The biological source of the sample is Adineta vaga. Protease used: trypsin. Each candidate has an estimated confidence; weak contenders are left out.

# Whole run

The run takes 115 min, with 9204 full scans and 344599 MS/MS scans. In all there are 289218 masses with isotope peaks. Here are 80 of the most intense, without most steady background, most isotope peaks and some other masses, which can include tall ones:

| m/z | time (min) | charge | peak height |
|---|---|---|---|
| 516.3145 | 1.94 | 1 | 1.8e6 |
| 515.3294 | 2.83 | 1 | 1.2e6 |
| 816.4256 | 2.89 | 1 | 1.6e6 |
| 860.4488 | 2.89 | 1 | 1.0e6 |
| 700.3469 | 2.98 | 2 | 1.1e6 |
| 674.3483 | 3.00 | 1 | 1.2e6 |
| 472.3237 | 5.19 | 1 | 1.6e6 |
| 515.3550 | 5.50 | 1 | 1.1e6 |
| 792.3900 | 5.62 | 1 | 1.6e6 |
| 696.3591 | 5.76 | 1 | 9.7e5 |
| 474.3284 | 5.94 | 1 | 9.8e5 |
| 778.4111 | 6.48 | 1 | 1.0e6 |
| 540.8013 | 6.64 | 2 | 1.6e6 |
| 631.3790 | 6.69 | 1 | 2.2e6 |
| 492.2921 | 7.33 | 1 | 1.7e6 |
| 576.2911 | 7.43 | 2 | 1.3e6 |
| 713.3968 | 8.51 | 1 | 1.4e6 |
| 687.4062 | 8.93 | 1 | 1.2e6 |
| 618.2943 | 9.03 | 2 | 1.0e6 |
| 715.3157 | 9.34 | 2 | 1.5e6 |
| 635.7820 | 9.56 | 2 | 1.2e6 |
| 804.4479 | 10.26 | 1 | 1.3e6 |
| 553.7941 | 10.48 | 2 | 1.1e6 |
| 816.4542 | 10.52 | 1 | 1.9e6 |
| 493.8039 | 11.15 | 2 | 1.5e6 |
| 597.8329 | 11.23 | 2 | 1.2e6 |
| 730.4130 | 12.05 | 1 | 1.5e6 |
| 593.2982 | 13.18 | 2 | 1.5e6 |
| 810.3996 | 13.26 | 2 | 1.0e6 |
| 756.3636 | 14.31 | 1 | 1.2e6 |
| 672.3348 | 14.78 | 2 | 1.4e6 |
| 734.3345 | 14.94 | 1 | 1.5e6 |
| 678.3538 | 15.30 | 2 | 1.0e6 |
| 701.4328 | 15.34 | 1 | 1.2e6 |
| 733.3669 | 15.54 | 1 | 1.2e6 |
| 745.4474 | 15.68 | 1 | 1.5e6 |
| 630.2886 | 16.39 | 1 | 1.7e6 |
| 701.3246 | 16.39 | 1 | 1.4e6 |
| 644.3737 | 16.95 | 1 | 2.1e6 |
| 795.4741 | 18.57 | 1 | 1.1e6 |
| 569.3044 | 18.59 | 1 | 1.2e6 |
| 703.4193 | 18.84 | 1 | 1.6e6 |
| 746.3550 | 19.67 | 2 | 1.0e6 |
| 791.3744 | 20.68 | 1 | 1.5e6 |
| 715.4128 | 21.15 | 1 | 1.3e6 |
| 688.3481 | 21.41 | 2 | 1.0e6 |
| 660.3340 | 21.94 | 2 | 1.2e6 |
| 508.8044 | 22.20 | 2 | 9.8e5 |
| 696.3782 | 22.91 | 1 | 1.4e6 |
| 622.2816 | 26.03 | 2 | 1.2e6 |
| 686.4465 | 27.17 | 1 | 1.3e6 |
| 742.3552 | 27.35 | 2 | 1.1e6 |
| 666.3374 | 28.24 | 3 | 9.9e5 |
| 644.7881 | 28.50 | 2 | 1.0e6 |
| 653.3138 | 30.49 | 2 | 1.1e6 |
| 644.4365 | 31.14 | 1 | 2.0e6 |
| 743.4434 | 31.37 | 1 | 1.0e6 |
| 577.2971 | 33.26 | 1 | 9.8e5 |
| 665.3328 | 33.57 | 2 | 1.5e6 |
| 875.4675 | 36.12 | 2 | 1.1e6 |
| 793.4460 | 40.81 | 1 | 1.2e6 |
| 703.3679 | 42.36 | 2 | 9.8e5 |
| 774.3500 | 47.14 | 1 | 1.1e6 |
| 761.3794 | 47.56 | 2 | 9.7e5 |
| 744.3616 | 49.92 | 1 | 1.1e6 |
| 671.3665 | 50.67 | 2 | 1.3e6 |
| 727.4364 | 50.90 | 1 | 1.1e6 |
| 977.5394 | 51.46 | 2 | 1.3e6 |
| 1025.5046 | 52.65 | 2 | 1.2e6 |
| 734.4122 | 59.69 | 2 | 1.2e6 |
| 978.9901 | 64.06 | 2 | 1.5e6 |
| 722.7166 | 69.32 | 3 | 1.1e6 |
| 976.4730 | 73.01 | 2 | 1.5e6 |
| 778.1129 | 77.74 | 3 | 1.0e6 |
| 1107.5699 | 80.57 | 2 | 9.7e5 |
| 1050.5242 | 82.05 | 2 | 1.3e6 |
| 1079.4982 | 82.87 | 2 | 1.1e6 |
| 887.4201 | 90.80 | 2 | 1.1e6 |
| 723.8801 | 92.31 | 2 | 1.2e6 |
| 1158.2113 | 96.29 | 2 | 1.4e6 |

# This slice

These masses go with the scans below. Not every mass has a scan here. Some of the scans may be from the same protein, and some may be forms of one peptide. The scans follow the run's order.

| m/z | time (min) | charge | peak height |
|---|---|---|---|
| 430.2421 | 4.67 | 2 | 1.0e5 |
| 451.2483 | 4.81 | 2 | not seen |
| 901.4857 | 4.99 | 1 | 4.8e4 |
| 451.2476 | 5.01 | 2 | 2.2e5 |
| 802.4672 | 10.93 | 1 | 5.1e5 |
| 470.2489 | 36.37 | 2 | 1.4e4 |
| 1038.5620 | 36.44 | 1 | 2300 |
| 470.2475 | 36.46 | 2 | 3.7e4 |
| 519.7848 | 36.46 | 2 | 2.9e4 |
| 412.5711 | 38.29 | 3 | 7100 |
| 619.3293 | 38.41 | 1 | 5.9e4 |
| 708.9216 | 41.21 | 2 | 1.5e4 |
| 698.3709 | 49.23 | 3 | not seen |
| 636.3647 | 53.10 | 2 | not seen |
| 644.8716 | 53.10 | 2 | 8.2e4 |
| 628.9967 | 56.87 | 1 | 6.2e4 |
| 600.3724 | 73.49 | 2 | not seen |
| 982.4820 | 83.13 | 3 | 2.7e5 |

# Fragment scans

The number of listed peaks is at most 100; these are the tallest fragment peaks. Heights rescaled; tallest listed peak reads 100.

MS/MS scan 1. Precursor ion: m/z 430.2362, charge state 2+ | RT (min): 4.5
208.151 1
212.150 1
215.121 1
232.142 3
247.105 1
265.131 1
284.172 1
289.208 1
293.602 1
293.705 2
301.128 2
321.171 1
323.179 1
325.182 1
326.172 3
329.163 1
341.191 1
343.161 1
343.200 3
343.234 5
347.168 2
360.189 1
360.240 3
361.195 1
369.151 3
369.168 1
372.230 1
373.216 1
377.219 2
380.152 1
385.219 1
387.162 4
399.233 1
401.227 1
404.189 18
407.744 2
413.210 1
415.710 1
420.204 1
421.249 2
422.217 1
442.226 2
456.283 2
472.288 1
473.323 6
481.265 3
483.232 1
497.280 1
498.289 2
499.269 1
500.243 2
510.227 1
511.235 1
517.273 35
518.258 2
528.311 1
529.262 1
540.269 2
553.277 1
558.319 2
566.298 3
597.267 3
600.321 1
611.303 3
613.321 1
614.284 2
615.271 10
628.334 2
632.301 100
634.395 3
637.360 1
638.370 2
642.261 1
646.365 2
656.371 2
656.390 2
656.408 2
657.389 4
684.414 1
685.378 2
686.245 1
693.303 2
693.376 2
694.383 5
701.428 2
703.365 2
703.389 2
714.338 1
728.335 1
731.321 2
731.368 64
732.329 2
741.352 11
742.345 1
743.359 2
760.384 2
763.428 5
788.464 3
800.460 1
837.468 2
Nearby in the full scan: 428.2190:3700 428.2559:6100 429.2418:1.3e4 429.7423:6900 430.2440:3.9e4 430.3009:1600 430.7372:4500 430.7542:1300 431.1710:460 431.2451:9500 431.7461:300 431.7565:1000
Candidates, best first:
- KVDLGDGR (firm, 99%)
From: a variant or close relative of 40S ribosomal protein S7 (EDS130_LOCUS35769, Q56J84, Adineta ricciae)
Fragment ions: 232.142 -> y2, 347.168 -> y3, 404.189 -> y4, 517.273 -> y5, 632.301 -> y6, 731.368 -> y7, 343.200 -> b3, 456.283 -> b4, 628.334 -> b6, 387.162 -> y4-NH3, 499.269 -> y5-H2O, 500.243 -> y5-NH3, 614.284 -> y6-H2O, 615.271 -> y6-NH3, 714.338 -> y7-NH3, 326.172 -> b3-NH3, 611.303 -> b6-NH3, 343.161 -> int. LGDG

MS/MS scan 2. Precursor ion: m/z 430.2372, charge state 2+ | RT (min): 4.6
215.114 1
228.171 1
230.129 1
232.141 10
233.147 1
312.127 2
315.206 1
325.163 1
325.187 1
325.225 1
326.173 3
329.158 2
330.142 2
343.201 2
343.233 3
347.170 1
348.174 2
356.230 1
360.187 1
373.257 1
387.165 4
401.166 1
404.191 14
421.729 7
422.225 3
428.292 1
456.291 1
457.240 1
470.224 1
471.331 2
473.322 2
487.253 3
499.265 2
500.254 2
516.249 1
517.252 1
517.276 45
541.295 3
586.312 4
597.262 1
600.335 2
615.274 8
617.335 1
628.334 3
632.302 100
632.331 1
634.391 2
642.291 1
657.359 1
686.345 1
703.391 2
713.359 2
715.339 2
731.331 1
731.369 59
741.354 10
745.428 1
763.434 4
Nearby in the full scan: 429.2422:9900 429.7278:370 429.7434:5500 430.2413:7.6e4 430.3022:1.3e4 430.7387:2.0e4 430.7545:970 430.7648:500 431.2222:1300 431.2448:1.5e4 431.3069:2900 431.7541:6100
The same precursor as scan 1 and at about the same time. Recurring here: that scan's b4, b6, y2, y3, y4, y5, y6 and y7.
Candidates, best first:
- KVDLGDGR (firm, 99%)
From: a variant or close relative of 40S ribosomal protein S7 (EDS130_LOCUS35769, Q56J84, Adineta ricciae)
Fragment ions: 232.141 -> y2, 347.170 -> y3, 404.191 -> y4, 517.276 -> y5, 632.302 -> y6, 731.369 -> y7, 228.171 -> b2, 343.201 -> b3, 456.291 -> b4, 628.334 -> b6, 215.114 -> y2-NH3, 329.158 -> y3-H2O, 330.142 -> y3-NH3, 387.165 -> y4-NH3, 499.265 -> y5-H2O, 500.254 -> y5-NH3, 615.274 -> y6-NH3, 713.359 -> y7-H2O, 325.187 -> b3-H2O, 326.173 -> b3-NH3, 315.206 -> a3, 428.292 -> a4, 600.335 -> a6, 421.729 -> parent-NH3++, 401.166 -> int. DLGD

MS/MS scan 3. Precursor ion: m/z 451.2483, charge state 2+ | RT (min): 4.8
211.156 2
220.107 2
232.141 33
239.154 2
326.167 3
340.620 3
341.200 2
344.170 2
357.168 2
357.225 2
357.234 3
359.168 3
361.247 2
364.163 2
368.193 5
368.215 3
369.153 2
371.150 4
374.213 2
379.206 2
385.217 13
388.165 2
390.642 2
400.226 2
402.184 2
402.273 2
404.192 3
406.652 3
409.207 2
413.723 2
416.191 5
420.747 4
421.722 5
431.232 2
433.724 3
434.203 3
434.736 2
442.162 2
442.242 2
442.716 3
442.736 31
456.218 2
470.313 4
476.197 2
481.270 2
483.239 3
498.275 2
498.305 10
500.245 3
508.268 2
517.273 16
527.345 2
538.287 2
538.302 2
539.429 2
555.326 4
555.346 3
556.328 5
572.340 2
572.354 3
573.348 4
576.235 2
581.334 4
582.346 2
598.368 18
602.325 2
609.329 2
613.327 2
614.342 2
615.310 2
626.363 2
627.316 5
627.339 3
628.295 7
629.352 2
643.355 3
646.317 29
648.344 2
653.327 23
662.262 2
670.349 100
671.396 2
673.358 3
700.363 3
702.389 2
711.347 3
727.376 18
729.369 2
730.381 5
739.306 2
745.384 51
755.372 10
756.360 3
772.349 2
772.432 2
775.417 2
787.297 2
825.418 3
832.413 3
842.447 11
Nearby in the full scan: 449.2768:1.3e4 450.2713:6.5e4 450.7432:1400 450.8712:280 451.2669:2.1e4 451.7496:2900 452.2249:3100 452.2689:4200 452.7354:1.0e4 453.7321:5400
Candidates, best first:
- RVELGDGR (firm, 99%)
From: 40S ribosomal protein S7 (EDS130_LOCUS35769, Q56J84, Adineta ricciae)
Fragment ions: 232.141 -> y2, 404.192 -> y4, 517.273 -> y5, 646.317 -> y6, 745.384 -> y7, 385.217 -> b3, 498.305 -> b4, 555.326 -> b5, 670.349 -> b6, 727.376 -> b7, 500.245 -> y5-NH3, 239.154 -> b2-NH3, 368.193 -> b3-NH3, 538.302 -> b5-NH3, 653.327 -> b6-NH3, 357.225 -> a3, 470.313 -> a4, 442.242 -> parent-H2O++, 442.736 -> parent-NH3++

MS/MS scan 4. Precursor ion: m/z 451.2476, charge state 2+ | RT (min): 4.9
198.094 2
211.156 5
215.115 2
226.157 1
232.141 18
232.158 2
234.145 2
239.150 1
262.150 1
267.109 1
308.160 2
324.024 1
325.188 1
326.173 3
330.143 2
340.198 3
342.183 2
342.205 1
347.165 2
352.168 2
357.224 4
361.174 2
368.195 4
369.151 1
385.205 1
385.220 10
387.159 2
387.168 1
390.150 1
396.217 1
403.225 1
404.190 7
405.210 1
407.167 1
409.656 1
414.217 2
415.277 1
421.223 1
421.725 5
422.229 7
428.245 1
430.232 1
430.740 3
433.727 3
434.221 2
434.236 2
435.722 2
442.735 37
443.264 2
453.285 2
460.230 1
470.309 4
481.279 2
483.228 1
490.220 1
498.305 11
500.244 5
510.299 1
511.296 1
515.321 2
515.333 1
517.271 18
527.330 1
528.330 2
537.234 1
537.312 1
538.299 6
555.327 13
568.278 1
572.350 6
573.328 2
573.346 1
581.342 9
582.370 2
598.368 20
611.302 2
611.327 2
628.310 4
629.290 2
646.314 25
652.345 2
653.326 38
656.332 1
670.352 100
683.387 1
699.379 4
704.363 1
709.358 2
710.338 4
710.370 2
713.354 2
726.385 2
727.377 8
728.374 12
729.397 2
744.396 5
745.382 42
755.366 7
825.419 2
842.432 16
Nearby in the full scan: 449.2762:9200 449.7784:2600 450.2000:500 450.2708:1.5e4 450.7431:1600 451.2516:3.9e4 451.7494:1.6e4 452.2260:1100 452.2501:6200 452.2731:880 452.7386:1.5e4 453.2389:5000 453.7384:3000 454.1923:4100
The same precursor as scan 3 and at about the same time. Recurring here: scan 3's b5, b6, b7, y2, y4, y5, y6 and y7.
Candidates, best first:
- RVELGDGR (firm, 99%)
From: 40S ribosomal protein S7 (EDS130_LOCUS35769, Q56J84, Adineta ricciae)
Fragment ions: 232.141 -> y2, 347.165 -> y3, 404.190 -> y4, 517.271 -> y5, 646.314 -> y6, 745.382 -> y7, 385.220 -> b3, 498.305 -> b4, 555.327 -> b5, 670.352 -> b6, 727.377 -> b7, 215.115 -> y2-NH3, 330.143 -> y3-NH3, 387.159 -> y4-NH3, 500.244 -> y5-NH3, 628.310 -> y6-H2O, 629.290 -> y6-NH3, 239.150 -> b2-NH3, 368.195 -> b3-NH3, 481.279 -> b4-NH3, 537.312 -> b5-H2O, 538.299 -> b5-NH3, 652.345 -> b6-H2O, 653.326 -> b6-NH3, 709.358 -> b7-H2O, 710.338 -> b7-NH3, 357.224 -> a3, 470.309 -> a4, 527.330 -> a5, 699.379 -> a7, 442.735 -> parent-NH3++, 342.205 -> int. VEL

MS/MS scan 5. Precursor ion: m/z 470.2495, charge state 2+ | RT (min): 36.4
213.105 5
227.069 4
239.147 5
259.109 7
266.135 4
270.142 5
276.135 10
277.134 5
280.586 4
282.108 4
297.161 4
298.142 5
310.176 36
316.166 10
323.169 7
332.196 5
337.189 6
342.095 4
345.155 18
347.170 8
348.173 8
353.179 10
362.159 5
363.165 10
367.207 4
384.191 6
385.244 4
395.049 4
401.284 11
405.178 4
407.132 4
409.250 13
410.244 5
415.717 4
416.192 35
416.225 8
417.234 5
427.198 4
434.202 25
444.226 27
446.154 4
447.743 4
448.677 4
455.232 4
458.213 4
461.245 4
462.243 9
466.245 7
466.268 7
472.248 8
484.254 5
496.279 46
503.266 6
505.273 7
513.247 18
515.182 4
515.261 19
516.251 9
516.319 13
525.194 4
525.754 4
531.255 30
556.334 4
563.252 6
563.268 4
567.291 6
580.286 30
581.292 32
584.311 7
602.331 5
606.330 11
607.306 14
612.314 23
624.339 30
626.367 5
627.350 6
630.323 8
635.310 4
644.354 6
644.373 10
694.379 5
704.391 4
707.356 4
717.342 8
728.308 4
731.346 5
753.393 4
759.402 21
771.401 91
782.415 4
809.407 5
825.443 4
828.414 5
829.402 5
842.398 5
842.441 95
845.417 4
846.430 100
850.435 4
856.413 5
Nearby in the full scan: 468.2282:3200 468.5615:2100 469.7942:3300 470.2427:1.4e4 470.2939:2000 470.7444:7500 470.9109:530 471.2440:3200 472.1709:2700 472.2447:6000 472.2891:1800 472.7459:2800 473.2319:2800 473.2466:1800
Candidates, best first:
- PAFQSVYK (firm, 99%)
From: a variant or close relative of 40S ribosomal protein S7 (EDS130_LOCUS35769, Q56J84, Adineta ricciae)
Fragment ions: 310.176 -> y2, 409.250 -> y3, 496.279 -> y4, 624.339 -> y5, 771.401 -> y6, 842.441 -> y7, 316.166 -> b3, 444.226 -> b4, 531.255 -> b5, 630.323 -> b6, 606.330 -> y5-H2O, 607.306 -> y5-NH3, 753.393 -> y6-H2O, 427.198 -> b4-NH3, 513.247 -> b5-H2O, 612.314 -> b6-H2O, 602.331 -> a6, 461.245 -> parent-H2O++, 345.155 -> int. FQS-H2O, 347.170 -> int. AFQ, 363.165 -> int. FQS, 434.202 -> int. AFQS

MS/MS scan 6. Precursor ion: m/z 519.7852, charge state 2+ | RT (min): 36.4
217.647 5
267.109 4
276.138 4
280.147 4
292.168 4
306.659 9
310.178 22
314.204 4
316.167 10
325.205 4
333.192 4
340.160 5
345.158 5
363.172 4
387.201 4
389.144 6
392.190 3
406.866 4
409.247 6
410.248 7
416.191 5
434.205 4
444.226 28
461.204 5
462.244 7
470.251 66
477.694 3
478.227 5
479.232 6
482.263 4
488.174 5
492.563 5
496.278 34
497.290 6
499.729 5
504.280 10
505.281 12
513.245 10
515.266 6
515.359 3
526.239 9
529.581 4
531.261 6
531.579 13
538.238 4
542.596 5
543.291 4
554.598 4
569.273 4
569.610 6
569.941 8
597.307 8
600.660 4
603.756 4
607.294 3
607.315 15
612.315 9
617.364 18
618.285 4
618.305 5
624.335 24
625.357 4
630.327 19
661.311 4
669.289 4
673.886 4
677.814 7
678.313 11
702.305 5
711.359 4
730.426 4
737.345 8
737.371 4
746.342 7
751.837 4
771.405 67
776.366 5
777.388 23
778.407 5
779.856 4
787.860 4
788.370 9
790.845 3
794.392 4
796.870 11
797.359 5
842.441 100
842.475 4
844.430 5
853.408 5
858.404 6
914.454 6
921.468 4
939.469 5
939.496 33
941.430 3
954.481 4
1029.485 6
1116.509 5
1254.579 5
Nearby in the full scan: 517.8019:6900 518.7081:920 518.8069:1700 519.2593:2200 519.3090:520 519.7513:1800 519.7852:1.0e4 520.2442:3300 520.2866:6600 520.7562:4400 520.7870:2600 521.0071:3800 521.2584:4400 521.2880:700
Against scan 5, this peptide measures about 99.07 Da heavier. The peaks in common include that scan's y2, y3, y4, y5, y6 and y7. Moved by the same mass: scan 5's b4 to 543.291 (b5 here), b5 to 630.327 (b6 here).
Candidates, best first:
- VPAFQSVYK (firm, 99%)
From: a variant or close relative of 40S ribosomal protein S7 (EDS130_LOCUS35769, Q56J84, Adineta ricciae)
Fragment ions: 310.178 -> y2, 409.247 -> y3, 496.278 -> y4, 624.335 -> y5, 771.405 -> y6, 842.441 -> y7, 939.496 -> y8, 470.251 -> y8++, 543.291 -> b5, 630.327 -> b6, 292.168 -> y2-H2O, 607.315 -> y5-NH3, 612.315 -> b6-H2O, 316.167 -> int. PAF, 434.205 -> int. AFQS, 444.226 -> int. PAFQ, 531.261 -> int. PAFQS

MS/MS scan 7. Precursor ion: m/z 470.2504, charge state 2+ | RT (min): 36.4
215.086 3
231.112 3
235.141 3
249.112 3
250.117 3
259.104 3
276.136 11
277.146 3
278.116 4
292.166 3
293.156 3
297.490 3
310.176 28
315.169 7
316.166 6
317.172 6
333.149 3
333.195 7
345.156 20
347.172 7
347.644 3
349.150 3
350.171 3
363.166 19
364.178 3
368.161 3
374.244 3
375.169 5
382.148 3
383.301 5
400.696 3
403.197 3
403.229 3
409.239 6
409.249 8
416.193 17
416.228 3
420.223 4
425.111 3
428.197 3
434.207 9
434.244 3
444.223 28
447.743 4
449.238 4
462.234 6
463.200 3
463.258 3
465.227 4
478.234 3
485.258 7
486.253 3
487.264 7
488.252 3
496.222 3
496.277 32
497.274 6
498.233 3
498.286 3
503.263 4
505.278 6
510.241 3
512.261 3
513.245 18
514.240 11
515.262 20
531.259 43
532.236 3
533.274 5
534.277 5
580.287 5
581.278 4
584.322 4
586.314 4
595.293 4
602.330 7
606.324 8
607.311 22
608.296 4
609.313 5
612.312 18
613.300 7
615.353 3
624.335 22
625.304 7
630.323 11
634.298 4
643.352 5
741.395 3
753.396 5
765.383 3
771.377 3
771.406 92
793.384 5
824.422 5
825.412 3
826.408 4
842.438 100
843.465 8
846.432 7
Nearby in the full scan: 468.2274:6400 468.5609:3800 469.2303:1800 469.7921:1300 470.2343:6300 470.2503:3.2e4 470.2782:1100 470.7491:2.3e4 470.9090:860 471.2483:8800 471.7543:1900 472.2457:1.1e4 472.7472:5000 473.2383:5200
Same precursor as scan 5 and at about the same time. Recurring here: that scan's b5, b6, y2, y3, y4, y5, y6 and y7.
Candidates, best first:
- PAFQSVYK (firm, 99%)
From: a variant or close relative of 40S ribosomal protein S7 (EDS130_LOCUS35769, Q56J84, Adineta ricciae)
Fragment ions: 310.176 -> y2, 409.249 -> y3, 496.277 -> y4, 624.335 -> y5, 771.406 -> y6, 842.438 -> y7, 316.166 -> b3, 444.223 -> b4, 531.259 -> b5, 630.323 -> b6, 793.384 -> b7, 292.166 -> y2-H2O, 606.324 -> y5-H2O, 607.311 -> y5-NH3, 753.396 -> y6-H2O, 824.422 -> y7-H2O, 825.412 -> y7-NH3, 513.245 -> b5-H2O, 612.312 -> b6-H2O, 613.300 -> b6-NH3, 416.228 -> a4, 503.263 -> a5, 602.330 -> a6, 276.136 -> int. FQ, 315.169 -> int. QSV, 345.156 -> int. FQS-H2O, 347.172 -> int. AFQ, 350.171 -> int. SVY, 363.166 -> int. FQS, 434.207 -> int. AFQS, 462.234 -> int. FQSV

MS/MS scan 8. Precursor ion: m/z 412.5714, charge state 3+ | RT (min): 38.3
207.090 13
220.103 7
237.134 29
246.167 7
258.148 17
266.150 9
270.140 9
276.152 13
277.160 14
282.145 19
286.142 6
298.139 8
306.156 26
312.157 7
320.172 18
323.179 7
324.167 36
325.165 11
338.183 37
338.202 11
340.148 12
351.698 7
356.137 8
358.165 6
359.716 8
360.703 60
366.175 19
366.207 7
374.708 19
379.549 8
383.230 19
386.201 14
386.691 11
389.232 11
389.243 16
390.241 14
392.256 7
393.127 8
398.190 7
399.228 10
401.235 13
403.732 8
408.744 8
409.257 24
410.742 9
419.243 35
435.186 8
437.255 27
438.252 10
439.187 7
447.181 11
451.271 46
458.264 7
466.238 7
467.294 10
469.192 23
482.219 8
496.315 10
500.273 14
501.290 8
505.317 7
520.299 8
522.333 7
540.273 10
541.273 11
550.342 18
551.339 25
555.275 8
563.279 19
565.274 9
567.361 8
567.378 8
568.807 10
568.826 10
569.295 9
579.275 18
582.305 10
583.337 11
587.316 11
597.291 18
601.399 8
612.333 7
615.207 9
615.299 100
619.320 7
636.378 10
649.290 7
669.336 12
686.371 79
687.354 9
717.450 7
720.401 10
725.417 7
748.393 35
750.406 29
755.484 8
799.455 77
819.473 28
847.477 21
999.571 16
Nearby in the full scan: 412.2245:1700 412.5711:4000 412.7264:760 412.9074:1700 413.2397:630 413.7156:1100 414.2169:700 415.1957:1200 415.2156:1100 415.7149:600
Candidates, best first:
- VHSLLVS[Dehydrated]ELEK (fair, 65%)
- VHSLLVSE[Dehydrated]LEK (speculative, 25%)
From: 40S ribosomal protein S7 (EDS130_LOCUS35769, Q56J84, Adineta ricciae)
Fragment ions (best match): 276.152 -> y2, 389.243 -> y3, 686.371 -> y6, 799.455 -> y7, 999.571 -> y9, 568.826 -> y10++, 379.549 -> y10+++, 237.134 -> b2, 324.167 -> b3, 437.255 -> b4, 550.342 -> b5, 359.716 -> b7++, 847.477 -> b8, 258.148 -> y2-H2O, 500.273 -> y4-H2O, 569.295 -> y5-H2O, 669.336 -> y6-NH3, 306.156 -> b3-H2O, 419.243 -> b4-H2O, 409.257 -> a4, 819.473 -> a8, 298.139 -> int. VS[Dehydrated]E, 312.157 -> int. S[Dehydrated]EL, 320.172 -> int. HSL-H2O, 338.183 -> int. HSL

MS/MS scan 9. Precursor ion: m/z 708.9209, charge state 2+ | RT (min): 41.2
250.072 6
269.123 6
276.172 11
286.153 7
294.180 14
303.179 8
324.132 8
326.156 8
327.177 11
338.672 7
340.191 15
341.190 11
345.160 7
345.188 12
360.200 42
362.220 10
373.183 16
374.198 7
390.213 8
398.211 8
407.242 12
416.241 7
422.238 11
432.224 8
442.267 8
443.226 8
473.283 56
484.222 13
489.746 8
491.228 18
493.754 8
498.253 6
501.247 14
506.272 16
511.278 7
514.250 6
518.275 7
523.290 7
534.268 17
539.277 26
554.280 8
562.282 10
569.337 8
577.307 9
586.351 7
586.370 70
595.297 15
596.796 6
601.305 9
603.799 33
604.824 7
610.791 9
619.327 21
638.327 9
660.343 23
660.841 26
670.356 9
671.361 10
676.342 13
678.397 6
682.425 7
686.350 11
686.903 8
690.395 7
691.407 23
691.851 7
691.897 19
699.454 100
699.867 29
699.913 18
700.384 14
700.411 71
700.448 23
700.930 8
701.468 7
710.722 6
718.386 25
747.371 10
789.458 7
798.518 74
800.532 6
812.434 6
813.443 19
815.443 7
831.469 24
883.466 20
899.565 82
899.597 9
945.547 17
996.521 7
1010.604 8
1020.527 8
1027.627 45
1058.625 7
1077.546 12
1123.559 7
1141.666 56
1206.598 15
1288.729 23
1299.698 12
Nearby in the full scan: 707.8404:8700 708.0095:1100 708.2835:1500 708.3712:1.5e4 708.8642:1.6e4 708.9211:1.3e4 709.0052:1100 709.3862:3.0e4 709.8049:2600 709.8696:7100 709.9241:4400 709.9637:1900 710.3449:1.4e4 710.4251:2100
Candidates, best first:
- KFNQTVILLGQR (firm, 99%)
From: a variant or close relative of 40S ribosomal protein S7 (EDS130_LOCUS35769, Q56J84, Adineta ricciae)
Fragment ions: 303.179 -> y2, 360.200 -> y3, 473.283 -> y4, 586.370 -> y5, 699.454 -> y6, 798.518 -> y7, 899.565 -> y8, 1027.627 -> y9, 1141.666 -> y10, 1288.729 -> y11, 276.172 -> b2, 390.213 -> b3, 518.275 -> b4, 619.327 -> b5, 718.386 -> b6, 831.469 -> b7, 416.241 -> b7++, 286.153 -> y2-NH3, 569.337 -> y5-NH3, 682.425 -> y6-NH3, 1010.604 -> y9-NH3, 373.183 -> b3-NH3, 501.247 -> b4-NH3, 601.305 -> b5-H2O, 700.384 -> b6-H2O, 407.242 -> b7-H2O++, 362.220 -> a3, 690.395 -> a6, 699.913 -> parent-H2O++, 700.411 -> parent-NH3++, 442.267 -> int. QTVI, 443.226 -> int. NQTV, 491.228 -> int. FNQT

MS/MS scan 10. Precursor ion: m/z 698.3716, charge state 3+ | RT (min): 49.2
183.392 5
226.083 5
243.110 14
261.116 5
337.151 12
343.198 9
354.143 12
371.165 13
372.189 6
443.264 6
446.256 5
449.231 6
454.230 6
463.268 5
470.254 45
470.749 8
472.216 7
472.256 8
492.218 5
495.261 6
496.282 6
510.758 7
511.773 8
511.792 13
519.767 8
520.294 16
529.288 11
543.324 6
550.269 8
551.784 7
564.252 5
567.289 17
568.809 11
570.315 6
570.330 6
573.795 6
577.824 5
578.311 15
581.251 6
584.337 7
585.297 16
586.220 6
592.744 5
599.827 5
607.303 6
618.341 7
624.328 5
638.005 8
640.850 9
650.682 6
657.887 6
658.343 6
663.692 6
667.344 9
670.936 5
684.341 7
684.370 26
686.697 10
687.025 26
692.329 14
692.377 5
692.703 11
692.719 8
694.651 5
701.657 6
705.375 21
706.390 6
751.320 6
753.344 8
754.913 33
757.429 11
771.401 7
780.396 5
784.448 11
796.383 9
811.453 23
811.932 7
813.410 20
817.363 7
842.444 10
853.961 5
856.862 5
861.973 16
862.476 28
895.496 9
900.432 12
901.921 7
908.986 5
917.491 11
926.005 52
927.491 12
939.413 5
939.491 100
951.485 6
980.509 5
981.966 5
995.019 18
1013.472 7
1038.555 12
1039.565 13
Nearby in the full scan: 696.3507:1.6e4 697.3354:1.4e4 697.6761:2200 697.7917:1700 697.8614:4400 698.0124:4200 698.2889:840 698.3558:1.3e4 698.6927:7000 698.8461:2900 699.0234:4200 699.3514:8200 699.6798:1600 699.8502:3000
Against scan 6, this peptide measures about 1054.54 Da heavier. Recurring here: scan 6's y4, y5, y6, y7, y8 and y8++.
Candidates, best first:
- NQQTLVENKVPAFQSVYK (firm, 99%)
From: a variant or close relative of 40S ribosomal protein S7 (EDS130_LOCUS35769, Q56J84, Adineta ricciae)
Fragment ions: 496.282 -> y4, 624.328 -> y5, 771.401 -> y6, 842.444 -> y7, 939.491 -> y8, 470.254 -> y8++, 1038.555 -> y9, 640.850 -> y11++, 705.375 -> y12++, 754.913 -> y13++, 811.453 -> y14++, 861.973 -> y15++, 926.005 -> y16++, 243.110 -> b2, 371.165 -> b3, 472.216 -> b4, 585.297 -> b5, 684.370 -> b6, 813.410 -> b7, 607.303 -> y5-NH3, 917.491 -> y16-NH3++, 226.083 -> b2-NH3, 354.143 -> b3-NH3, 567.289 -> b5-H2O, 667.344 -> b6-NH3, 796.383 -> b7-NH3, 519.767 -> b9-NH3++, 568.809 -> b10-H2O++, 692.377 -> parent-H2O+++, 692.703 -> parent-NH3+++, 343.198 -> int. QTL, 372.189 -> int. ENK, 862.476 -> y15++ isotope, 1039.565 -> y9 isotope

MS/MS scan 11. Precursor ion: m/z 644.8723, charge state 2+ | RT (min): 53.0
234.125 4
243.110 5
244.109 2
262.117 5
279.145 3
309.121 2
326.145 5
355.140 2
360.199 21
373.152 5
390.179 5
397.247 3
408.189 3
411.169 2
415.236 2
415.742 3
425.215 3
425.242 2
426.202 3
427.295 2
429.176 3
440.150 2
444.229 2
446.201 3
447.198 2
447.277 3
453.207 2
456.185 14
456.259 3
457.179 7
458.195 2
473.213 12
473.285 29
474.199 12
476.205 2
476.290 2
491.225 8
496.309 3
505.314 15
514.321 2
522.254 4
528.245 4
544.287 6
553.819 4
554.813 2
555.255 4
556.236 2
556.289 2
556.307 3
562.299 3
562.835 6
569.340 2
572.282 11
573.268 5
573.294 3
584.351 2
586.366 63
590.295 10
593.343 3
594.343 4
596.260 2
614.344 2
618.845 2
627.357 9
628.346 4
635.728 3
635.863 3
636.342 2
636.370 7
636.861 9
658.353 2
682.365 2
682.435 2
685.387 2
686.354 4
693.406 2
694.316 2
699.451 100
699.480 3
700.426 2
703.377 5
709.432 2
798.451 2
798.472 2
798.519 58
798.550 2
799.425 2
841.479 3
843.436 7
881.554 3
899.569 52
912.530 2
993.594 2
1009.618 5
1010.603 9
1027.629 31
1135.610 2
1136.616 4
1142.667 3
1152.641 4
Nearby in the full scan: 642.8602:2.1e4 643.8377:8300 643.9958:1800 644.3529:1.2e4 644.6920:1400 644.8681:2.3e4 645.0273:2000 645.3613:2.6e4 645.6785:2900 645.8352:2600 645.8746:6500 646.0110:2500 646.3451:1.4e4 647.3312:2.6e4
Against scan 9, this peptide measures about 128.10 Da lighter. The peaks in common include that scan's y3, y4, y5, y6, y7, y8 and y9. Moved by the same mass: scan 9's b3 to 262.117 (b2 here), b4 to 390.179 (b3 here), b5 to 491.225 (b4 here), b6 to 590.295 (b5 here), b7 to 703.377 (b6 here).
Candidates, best first:
- FNQTVILLGQR (firm, 98%)
From: a variant or close relative of 40S ribosomal protein S7 (EDS130_LOCUS35769, Q56J84, Adineta ricciae)
Fragment ions: 360.199 -> y3, 473.285 -> y4, 586.366 -> y5, 699.451 -> y6, 798.519 -> y7, 899.569 -> y8, 1027.629 -> y9, 514.321 -> y9++, 262.117 -> b2, 390.179 -> b3, 491.225 -> b4, 590.295 -> b5, 703.377 -> b6, 456.259 -> y4-NH3, 569.340 -> y5-NH3, 881.554 -> y8-H2O, 1009.618 -> y9-H2O, 1010.603 -> y9-NH3, 505.314 -> y9-H2O++, 244.109 -> b2-H2O, 373.152 -> b3-NH3, 473.213 -> b4-H2O, 474.199 -> b4-NH3, 572.282 -> b5-H2O, 573.268 -> b5-NH3, 686.354 -> b6-NH3, 798.451 -> b7-H2O, 912.530 -> b8-NH3, 234.125 -> a2, 562.299 -> a5, 635.863 -> parent-H2O++, 243.110 -> int. NQ, 427.295 -> int. TVIL

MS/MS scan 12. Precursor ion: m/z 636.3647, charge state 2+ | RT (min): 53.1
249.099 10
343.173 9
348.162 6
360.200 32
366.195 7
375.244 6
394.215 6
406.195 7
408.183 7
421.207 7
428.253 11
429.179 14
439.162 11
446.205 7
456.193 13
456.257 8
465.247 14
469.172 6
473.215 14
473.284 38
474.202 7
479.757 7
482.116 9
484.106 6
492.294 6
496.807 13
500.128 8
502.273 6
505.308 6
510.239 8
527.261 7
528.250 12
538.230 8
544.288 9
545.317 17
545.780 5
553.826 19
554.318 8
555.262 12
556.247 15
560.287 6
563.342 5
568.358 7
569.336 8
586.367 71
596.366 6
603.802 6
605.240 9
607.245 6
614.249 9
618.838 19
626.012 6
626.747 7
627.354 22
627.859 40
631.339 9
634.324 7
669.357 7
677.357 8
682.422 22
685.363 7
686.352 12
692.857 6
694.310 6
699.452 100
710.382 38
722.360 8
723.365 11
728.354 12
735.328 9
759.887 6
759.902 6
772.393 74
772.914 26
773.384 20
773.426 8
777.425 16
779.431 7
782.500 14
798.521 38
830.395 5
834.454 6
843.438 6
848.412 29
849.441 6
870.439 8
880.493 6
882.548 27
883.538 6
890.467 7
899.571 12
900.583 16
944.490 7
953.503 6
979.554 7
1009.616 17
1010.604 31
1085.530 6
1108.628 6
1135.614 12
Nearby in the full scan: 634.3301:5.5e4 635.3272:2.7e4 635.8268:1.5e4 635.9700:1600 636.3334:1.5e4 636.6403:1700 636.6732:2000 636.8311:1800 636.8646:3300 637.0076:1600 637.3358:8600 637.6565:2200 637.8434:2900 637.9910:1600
Relative to scan 11, the neutral mass is about 17.02 Da lighter. Shared peaks include that scan's y3, y4, y5, y6, y7 and y8. Moved by the same mass: scan 11's b4 to 474.202, b6 to 686.352.
Candidates, best first:
- FN[Ammonia-loss]QTVILLGQR (fair, 70%)
- FNQ[Ammonia-loss]TVILLGQR (speculative, 5%)
- another sequence or form (speculative, 25%)
From: a variant or close relative of 40S ribosomal protein S7 (EDS130_LOCUS35769, Q56J84, Adineta ricciae), if the peptide is right
Fragment ions (best match): 360.200 -> y3, 473.284 -> y4, 586.367 -> y5, 699.452 -> y6, 798.521 -> y7, 899.571 -> y8, 474.202 -> b4, 686.352 -> b6, 343.173 -> y3-NH3, 456.257 -> y4-NH3, 569.336 -> y5-NH3, 682.422 -> y6-NH3, 882.548 -> y8-NH3, 1009.616 -> y9-H2O, 1010.604 -> y9-NH3, 505.308 -> y9-H2O++, 553.826 -> y10-H2O++, 554.318 -> y10-NH3++, 456.193 -> b4-H2O, 555.262 -> b5-H2O, 556.247 -> b5-NH3, 446.205 -> a4, 627.354 -> parent-H2O++

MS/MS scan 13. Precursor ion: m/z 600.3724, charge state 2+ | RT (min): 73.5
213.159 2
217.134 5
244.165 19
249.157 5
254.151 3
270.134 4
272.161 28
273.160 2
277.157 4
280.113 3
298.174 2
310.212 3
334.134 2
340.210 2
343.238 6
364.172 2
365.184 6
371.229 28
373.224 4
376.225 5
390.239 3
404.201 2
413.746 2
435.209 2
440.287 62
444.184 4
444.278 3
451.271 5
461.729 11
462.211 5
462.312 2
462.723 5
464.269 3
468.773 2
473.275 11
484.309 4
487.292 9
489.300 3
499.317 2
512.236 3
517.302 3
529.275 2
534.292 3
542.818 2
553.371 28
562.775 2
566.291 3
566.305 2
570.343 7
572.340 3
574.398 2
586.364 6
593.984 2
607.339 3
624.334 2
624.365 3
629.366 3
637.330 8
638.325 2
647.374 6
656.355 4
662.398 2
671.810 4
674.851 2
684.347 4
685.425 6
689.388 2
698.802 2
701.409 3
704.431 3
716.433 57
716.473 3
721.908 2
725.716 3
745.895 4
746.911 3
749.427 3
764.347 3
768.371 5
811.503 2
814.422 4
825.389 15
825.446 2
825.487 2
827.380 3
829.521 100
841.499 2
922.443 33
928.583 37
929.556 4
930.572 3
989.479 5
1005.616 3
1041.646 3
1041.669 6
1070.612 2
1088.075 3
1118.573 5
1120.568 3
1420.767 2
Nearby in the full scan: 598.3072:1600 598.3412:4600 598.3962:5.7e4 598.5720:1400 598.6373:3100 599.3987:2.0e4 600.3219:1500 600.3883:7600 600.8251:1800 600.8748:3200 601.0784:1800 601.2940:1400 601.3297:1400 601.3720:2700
Candidates, best first:
- SALVIYIPVPK (firm, 99%)
From: 40S ribosomal protein S7 (EDS130_LOCUS35769, Q56J84, Adineta ricciae)
Fragment ions: 244.165 -> y2, 343.238 -> y3, 440.287 -> y4, 553.371 -> y5, 716.433 -> y6, 829.521 -> y7, 928.583 -> y8, 1041.669 -> y9, 272.161 -> b3, 371.229 -> b4, 484.309 -> b5, 647.374 -> b6, 254.151 -> b3-H2O, 629.366 -> b6-H2O, 213.159 -> int. LV, 310.212 -> int. IPV, 376.225 -> int. VIY, 390.239 -> int. IYI, 473.275 -> int. YIPV, 487.292 -> int. IYIP

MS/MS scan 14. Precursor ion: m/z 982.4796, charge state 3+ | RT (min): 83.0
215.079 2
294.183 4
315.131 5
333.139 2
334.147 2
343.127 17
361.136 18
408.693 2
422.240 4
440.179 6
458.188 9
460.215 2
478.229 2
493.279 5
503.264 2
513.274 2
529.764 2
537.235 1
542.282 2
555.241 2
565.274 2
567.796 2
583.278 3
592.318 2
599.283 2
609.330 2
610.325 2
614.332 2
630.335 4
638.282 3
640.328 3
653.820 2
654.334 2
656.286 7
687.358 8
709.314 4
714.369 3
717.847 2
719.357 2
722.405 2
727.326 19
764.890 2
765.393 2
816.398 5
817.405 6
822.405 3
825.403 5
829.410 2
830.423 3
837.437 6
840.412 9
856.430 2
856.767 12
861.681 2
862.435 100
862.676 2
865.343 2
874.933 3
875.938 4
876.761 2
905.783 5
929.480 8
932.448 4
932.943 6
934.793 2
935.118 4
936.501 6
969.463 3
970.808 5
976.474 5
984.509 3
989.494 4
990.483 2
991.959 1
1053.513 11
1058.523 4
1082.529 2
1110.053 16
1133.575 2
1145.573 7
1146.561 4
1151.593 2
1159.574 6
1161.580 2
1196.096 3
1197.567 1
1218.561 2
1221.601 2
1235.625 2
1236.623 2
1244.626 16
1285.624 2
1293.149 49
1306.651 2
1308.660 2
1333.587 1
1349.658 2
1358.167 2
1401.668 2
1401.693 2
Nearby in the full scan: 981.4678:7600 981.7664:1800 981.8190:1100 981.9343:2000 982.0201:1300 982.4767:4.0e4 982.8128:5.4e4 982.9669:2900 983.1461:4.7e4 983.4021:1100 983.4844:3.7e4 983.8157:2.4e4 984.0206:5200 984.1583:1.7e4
Candidates, best first:
- SGSEPPTALELDVSQQLTELE[Carbamidomethyl]GNAQFK (speculative, 35%)
- SGSEPPTALELDVSQQLTE[Carbamidomethyl]LEGNAQFK (speculative, 35%)
- another sequence or form (speculative, 30%)
From: 40S ribosomal protein S7 (EDS130_LOCUS35769, Q56J84, Adineta ricciae), if the peptide is right
Fragment ions (best match): 294.183 -> y2, 422.240 -> y3, 493.279 -> y4, 1306.651 -> y11, 825.403 -> y14++, 874.933 -> y15++, 932.448 -> y16++, 1053.513 -> y18++, 1110.053 -> y19++, 1145.573 -> y20++, 1196.096 -> y21++, 1244.626 -> y22++, 1293.149 -> y23++, 361.136 -> b4, 458.188 -> b5, 555.241 -> b6, 656.286 -> b7, 727.326 -> b8, 840.412 -> b9, 969.463 -> b10, 1082.529 -> b11, 1197.567 -> b12, 816.398 -> y14-H2O++, 1235.625 -> y22-H2O++, 343.127 -> b4-H2O, 440.179 -> b5-H2O, 537.235 -> b6-H2O, 638.282 -> b7-H2O, 709.314 -> b8-H2O, 822.405 -> b9-H2O, 333.139 -> a4, 976.474 -> parent-H2O+++, 932.943 -> y16++ isotope

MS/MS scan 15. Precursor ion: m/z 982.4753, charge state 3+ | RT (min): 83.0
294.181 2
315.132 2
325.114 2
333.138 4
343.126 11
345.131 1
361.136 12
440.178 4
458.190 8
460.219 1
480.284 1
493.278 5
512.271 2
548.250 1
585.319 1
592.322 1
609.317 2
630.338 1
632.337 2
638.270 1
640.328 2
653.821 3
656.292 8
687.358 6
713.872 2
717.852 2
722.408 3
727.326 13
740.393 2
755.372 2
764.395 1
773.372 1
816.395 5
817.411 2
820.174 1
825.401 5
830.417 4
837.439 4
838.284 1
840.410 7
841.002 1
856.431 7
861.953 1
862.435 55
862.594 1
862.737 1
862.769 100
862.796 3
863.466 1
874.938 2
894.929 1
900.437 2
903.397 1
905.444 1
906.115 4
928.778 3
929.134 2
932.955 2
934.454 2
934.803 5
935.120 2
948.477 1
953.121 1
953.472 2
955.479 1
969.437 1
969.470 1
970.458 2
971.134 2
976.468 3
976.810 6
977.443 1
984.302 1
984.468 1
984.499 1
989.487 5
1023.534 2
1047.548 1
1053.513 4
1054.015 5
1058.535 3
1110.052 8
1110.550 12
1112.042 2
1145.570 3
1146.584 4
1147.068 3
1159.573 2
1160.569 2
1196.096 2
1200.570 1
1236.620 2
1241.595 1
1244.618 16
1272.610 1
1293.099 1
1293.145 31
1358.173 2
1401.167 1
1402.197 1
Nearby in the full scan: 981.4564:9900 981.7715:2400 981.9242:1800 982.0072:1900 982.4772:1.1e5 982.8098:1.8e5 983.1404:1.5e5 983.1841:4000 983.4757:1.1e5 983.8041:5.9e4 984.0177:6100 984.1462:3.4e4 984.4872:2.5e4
Candidates, best first:
- SGSEPPTALELDVSQQLTELE[Carbamidomethyl]GNAQFK (speculative, 15%)
- SGSEPPTALELDVSQQLTE[Carbamidomethyl]LEGNAQFK (speculative, 15%)
- another sequence or form (fair, 70%)
From: 40S ribosomal protein S7 (EDS130_LOCUS35769, Q56J84, Adineta ricciae), if the peptide is right
Fragment ions (best match): 294.181 -> y2, 493.278 -> y4, 653.821 -> y11++, 717.852 -> y12++, 825.401 -> y14++, 874.938 -> y15++, 1053.513 -> y18++, 1110.052 -> y19++, 1145.570 -> y20++, 1196.096 -> y21++, 1244.618 -> y22++, 1293.145 -> y23++, 905.444 -> y24+++, 1401.167 -> y25++, 934.454 -> y25+++, 953.472 -> y26+++, 361.136 -> b4, 458.190 -> b5, 656.292 -> b7, 727.326 -> b8, 840.410 -> b9, 969.437 -> b10, 773.372 -> y13-NH3++, 816.395 -> y14-H2O++, 343.126 -> b4-H2O, 440.178 -> b5-H2O, 638.270 -> b7-H2O, 333.138 -> a4, 976.468 -> parent-H2O+++, 976.810 -> parent-NH3+++, 512.271 -> int. PTALE, 609.317 -> int. PPTALE, 1054.015 -> y18++ isotope, 1110.550 -> y19++ isotope

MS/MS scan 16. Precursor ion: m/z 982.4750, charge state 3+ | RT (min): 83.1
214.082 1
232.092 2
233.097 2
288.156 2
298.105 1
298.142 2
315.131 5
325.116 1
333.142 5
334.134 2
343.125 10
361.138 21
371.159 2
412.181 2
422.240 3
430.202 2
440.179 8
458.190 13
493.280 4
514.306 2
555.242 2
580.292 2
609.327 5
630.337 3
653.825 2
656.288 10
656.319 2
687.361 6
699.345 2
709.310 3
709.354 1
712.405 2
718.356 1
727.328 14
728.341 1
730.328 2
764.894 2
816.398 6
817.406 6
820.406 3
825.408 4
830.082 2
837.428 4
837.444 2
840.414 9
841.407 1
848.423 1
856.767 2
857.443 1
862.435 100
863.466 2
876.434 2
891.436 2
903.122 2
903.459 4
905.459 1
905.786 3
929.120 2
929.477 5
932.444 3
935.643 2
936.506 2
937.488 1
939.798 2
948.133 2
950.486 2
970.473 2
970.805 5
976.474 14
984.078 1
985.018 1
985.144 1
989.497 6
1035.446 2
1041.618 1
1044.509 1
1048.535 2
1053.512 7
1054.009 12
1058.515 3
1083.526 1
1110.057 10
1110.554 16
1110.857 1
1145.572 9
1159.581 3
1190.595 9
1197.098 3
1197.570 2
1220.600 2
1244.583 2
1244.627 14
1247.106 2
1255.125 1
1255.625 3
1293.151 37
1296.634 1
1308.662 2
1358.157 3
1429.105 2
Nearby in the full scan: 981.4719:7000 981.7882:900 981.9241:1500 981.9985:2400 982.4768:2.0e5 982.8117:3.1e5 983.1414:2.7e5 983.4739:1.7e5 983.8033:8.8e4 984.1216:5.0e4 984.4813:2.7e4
Candidates, best first:
- SGSEPPTALELDVSQQLTELE[Carbamidomethyl]GNAQFK (speculative, 20%)
- SGSEPPTALELDVSQQLTE[Carbamidomethyl]LEGNAQFK (speculative, 15%)
- another sequence or form (fair, 65%)
From: 40S ribosomal protein S7 (EDS130_LOCUS35769, Q56J84, Adineta ricciae), if the peptide is right
Fragment ions (best match): 422.240 -> y3, 493.280 -> y4, 653.825 -> y11++, 825.408 -> y14++, 932.444 -> y16++, 1053.512 -> y18++, 1110.057 -> y19++, 1145.572 -> y20++, 1244.627 -> y22++, 1293.151 -> y23++, 905.459 -> y24+++, 232.092 -> b3, 361.138 -> b4, 458.190 -> b5, 555.242 -> b6, 656.288 -> b7, 727.328 -> b8, 840.414 -> b9, 1197.570 -> b12, 1296.634 -> b13, 709.354 -> y12-NH3++, 816.398 -> y14-H2O++, 1044.509 -> y18-H2O++, 214.082 -> b3-H2O, 343.125 -> b4-H2O, 440.179 -> b5-H2O, 709.310 -> b8-H2O, 333.142 -> a4, 976.474 -> parent-H2O+++, 371.159 -> int. GSEP, 609.327 -> int. PPTALE, 905.786 -> y24+++ isotope, 1054.009 -> y18++ isotope, 1110.554 -> y19++ isotope

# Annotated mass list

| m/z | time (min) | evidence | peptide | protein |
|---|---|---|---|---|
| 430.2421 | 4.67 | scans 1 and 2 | KVDLGDGR | a variant or close relative of 40S ribosomal protein S7 (Q56J84) |
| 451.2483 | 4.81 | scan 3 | RVELGDGR | 40S ribosomal protein S7 (Q56J84) |
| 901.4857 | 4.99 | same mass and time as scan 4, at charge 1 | RVELGDGR | 40S ribosomal protein S7 (Q56J84) |
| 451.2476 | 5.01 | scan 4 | RVELGDGR | 40S ribosomal protein S7 (Q56J84) |
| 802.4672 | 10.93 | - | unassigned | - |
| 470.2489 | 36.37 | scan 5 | PAFQSVYK | a variant or close relative of 40S ribosomal protein S7 (Q56J84) |
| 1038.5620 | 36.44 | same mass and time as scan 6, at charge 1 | VPAFQSVYK | a variant or close relative of 40S ribosomal protein S7 (Q56J84) |
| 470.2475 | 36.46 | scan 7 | PAFQSVYK | a variant or close relative of 40S ribosomal protein S7 (Q56J84) |
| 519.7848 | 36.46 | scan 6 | VPAFQSVYK | a variant or close relative of 40S ribosomal protein S7 (Q56J84) |
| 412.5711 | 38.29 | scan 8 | VHSLLVS[Dehydrated]ELEK (site uncertain) | 40S ribosomal protein S7 (Q56J84) |
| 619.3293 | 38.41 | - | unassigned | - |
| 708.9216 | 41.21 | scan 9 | KFNQTVILLGQR | a variant or close relative of 40S ribosomal protein S7 (Q56J84) |
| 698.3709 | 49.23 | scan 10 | NQQTLVENKVPAFQSVYK | a variant or close relative of 40S ribosomal protein S7 (Q56J84) |
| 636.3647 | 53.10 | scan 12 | FN[Ammonia-loss]QTVILLGQR (uncertain) | a variant or close relative of 40S ribosomal protein S7 (Q56J84), if the peptide is right |
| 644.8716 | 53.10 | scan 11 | FNQTVILLGQR | a variant or close relative of 40S ribosomal protein S7 (Q56J84) |
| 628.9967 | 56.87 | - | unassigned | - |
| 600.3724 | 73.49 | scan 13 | SALVIYIPVPK | 40S ribosomal protein S7 (Q56J84) |
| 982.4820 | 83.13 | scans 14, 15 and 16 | SGSEPPTALELDVSQQLTELE[Carbamidomethyl]GNAQFK (only a guess) | 40S ribosomal protein S7 (Q56J84), if the peptide is right |

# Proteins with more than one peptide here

- Scans 1, 2, 3, 4, 5, 6, 7, 8, 9, 10, 11 and 13: 9 peptides of 40S ribosomal protein S7 (EDS130_LOCUS35769, Q56J84, Adineta ricciae) or of its close relatives. Scans 12, 14, 15 and 16 may belong here too.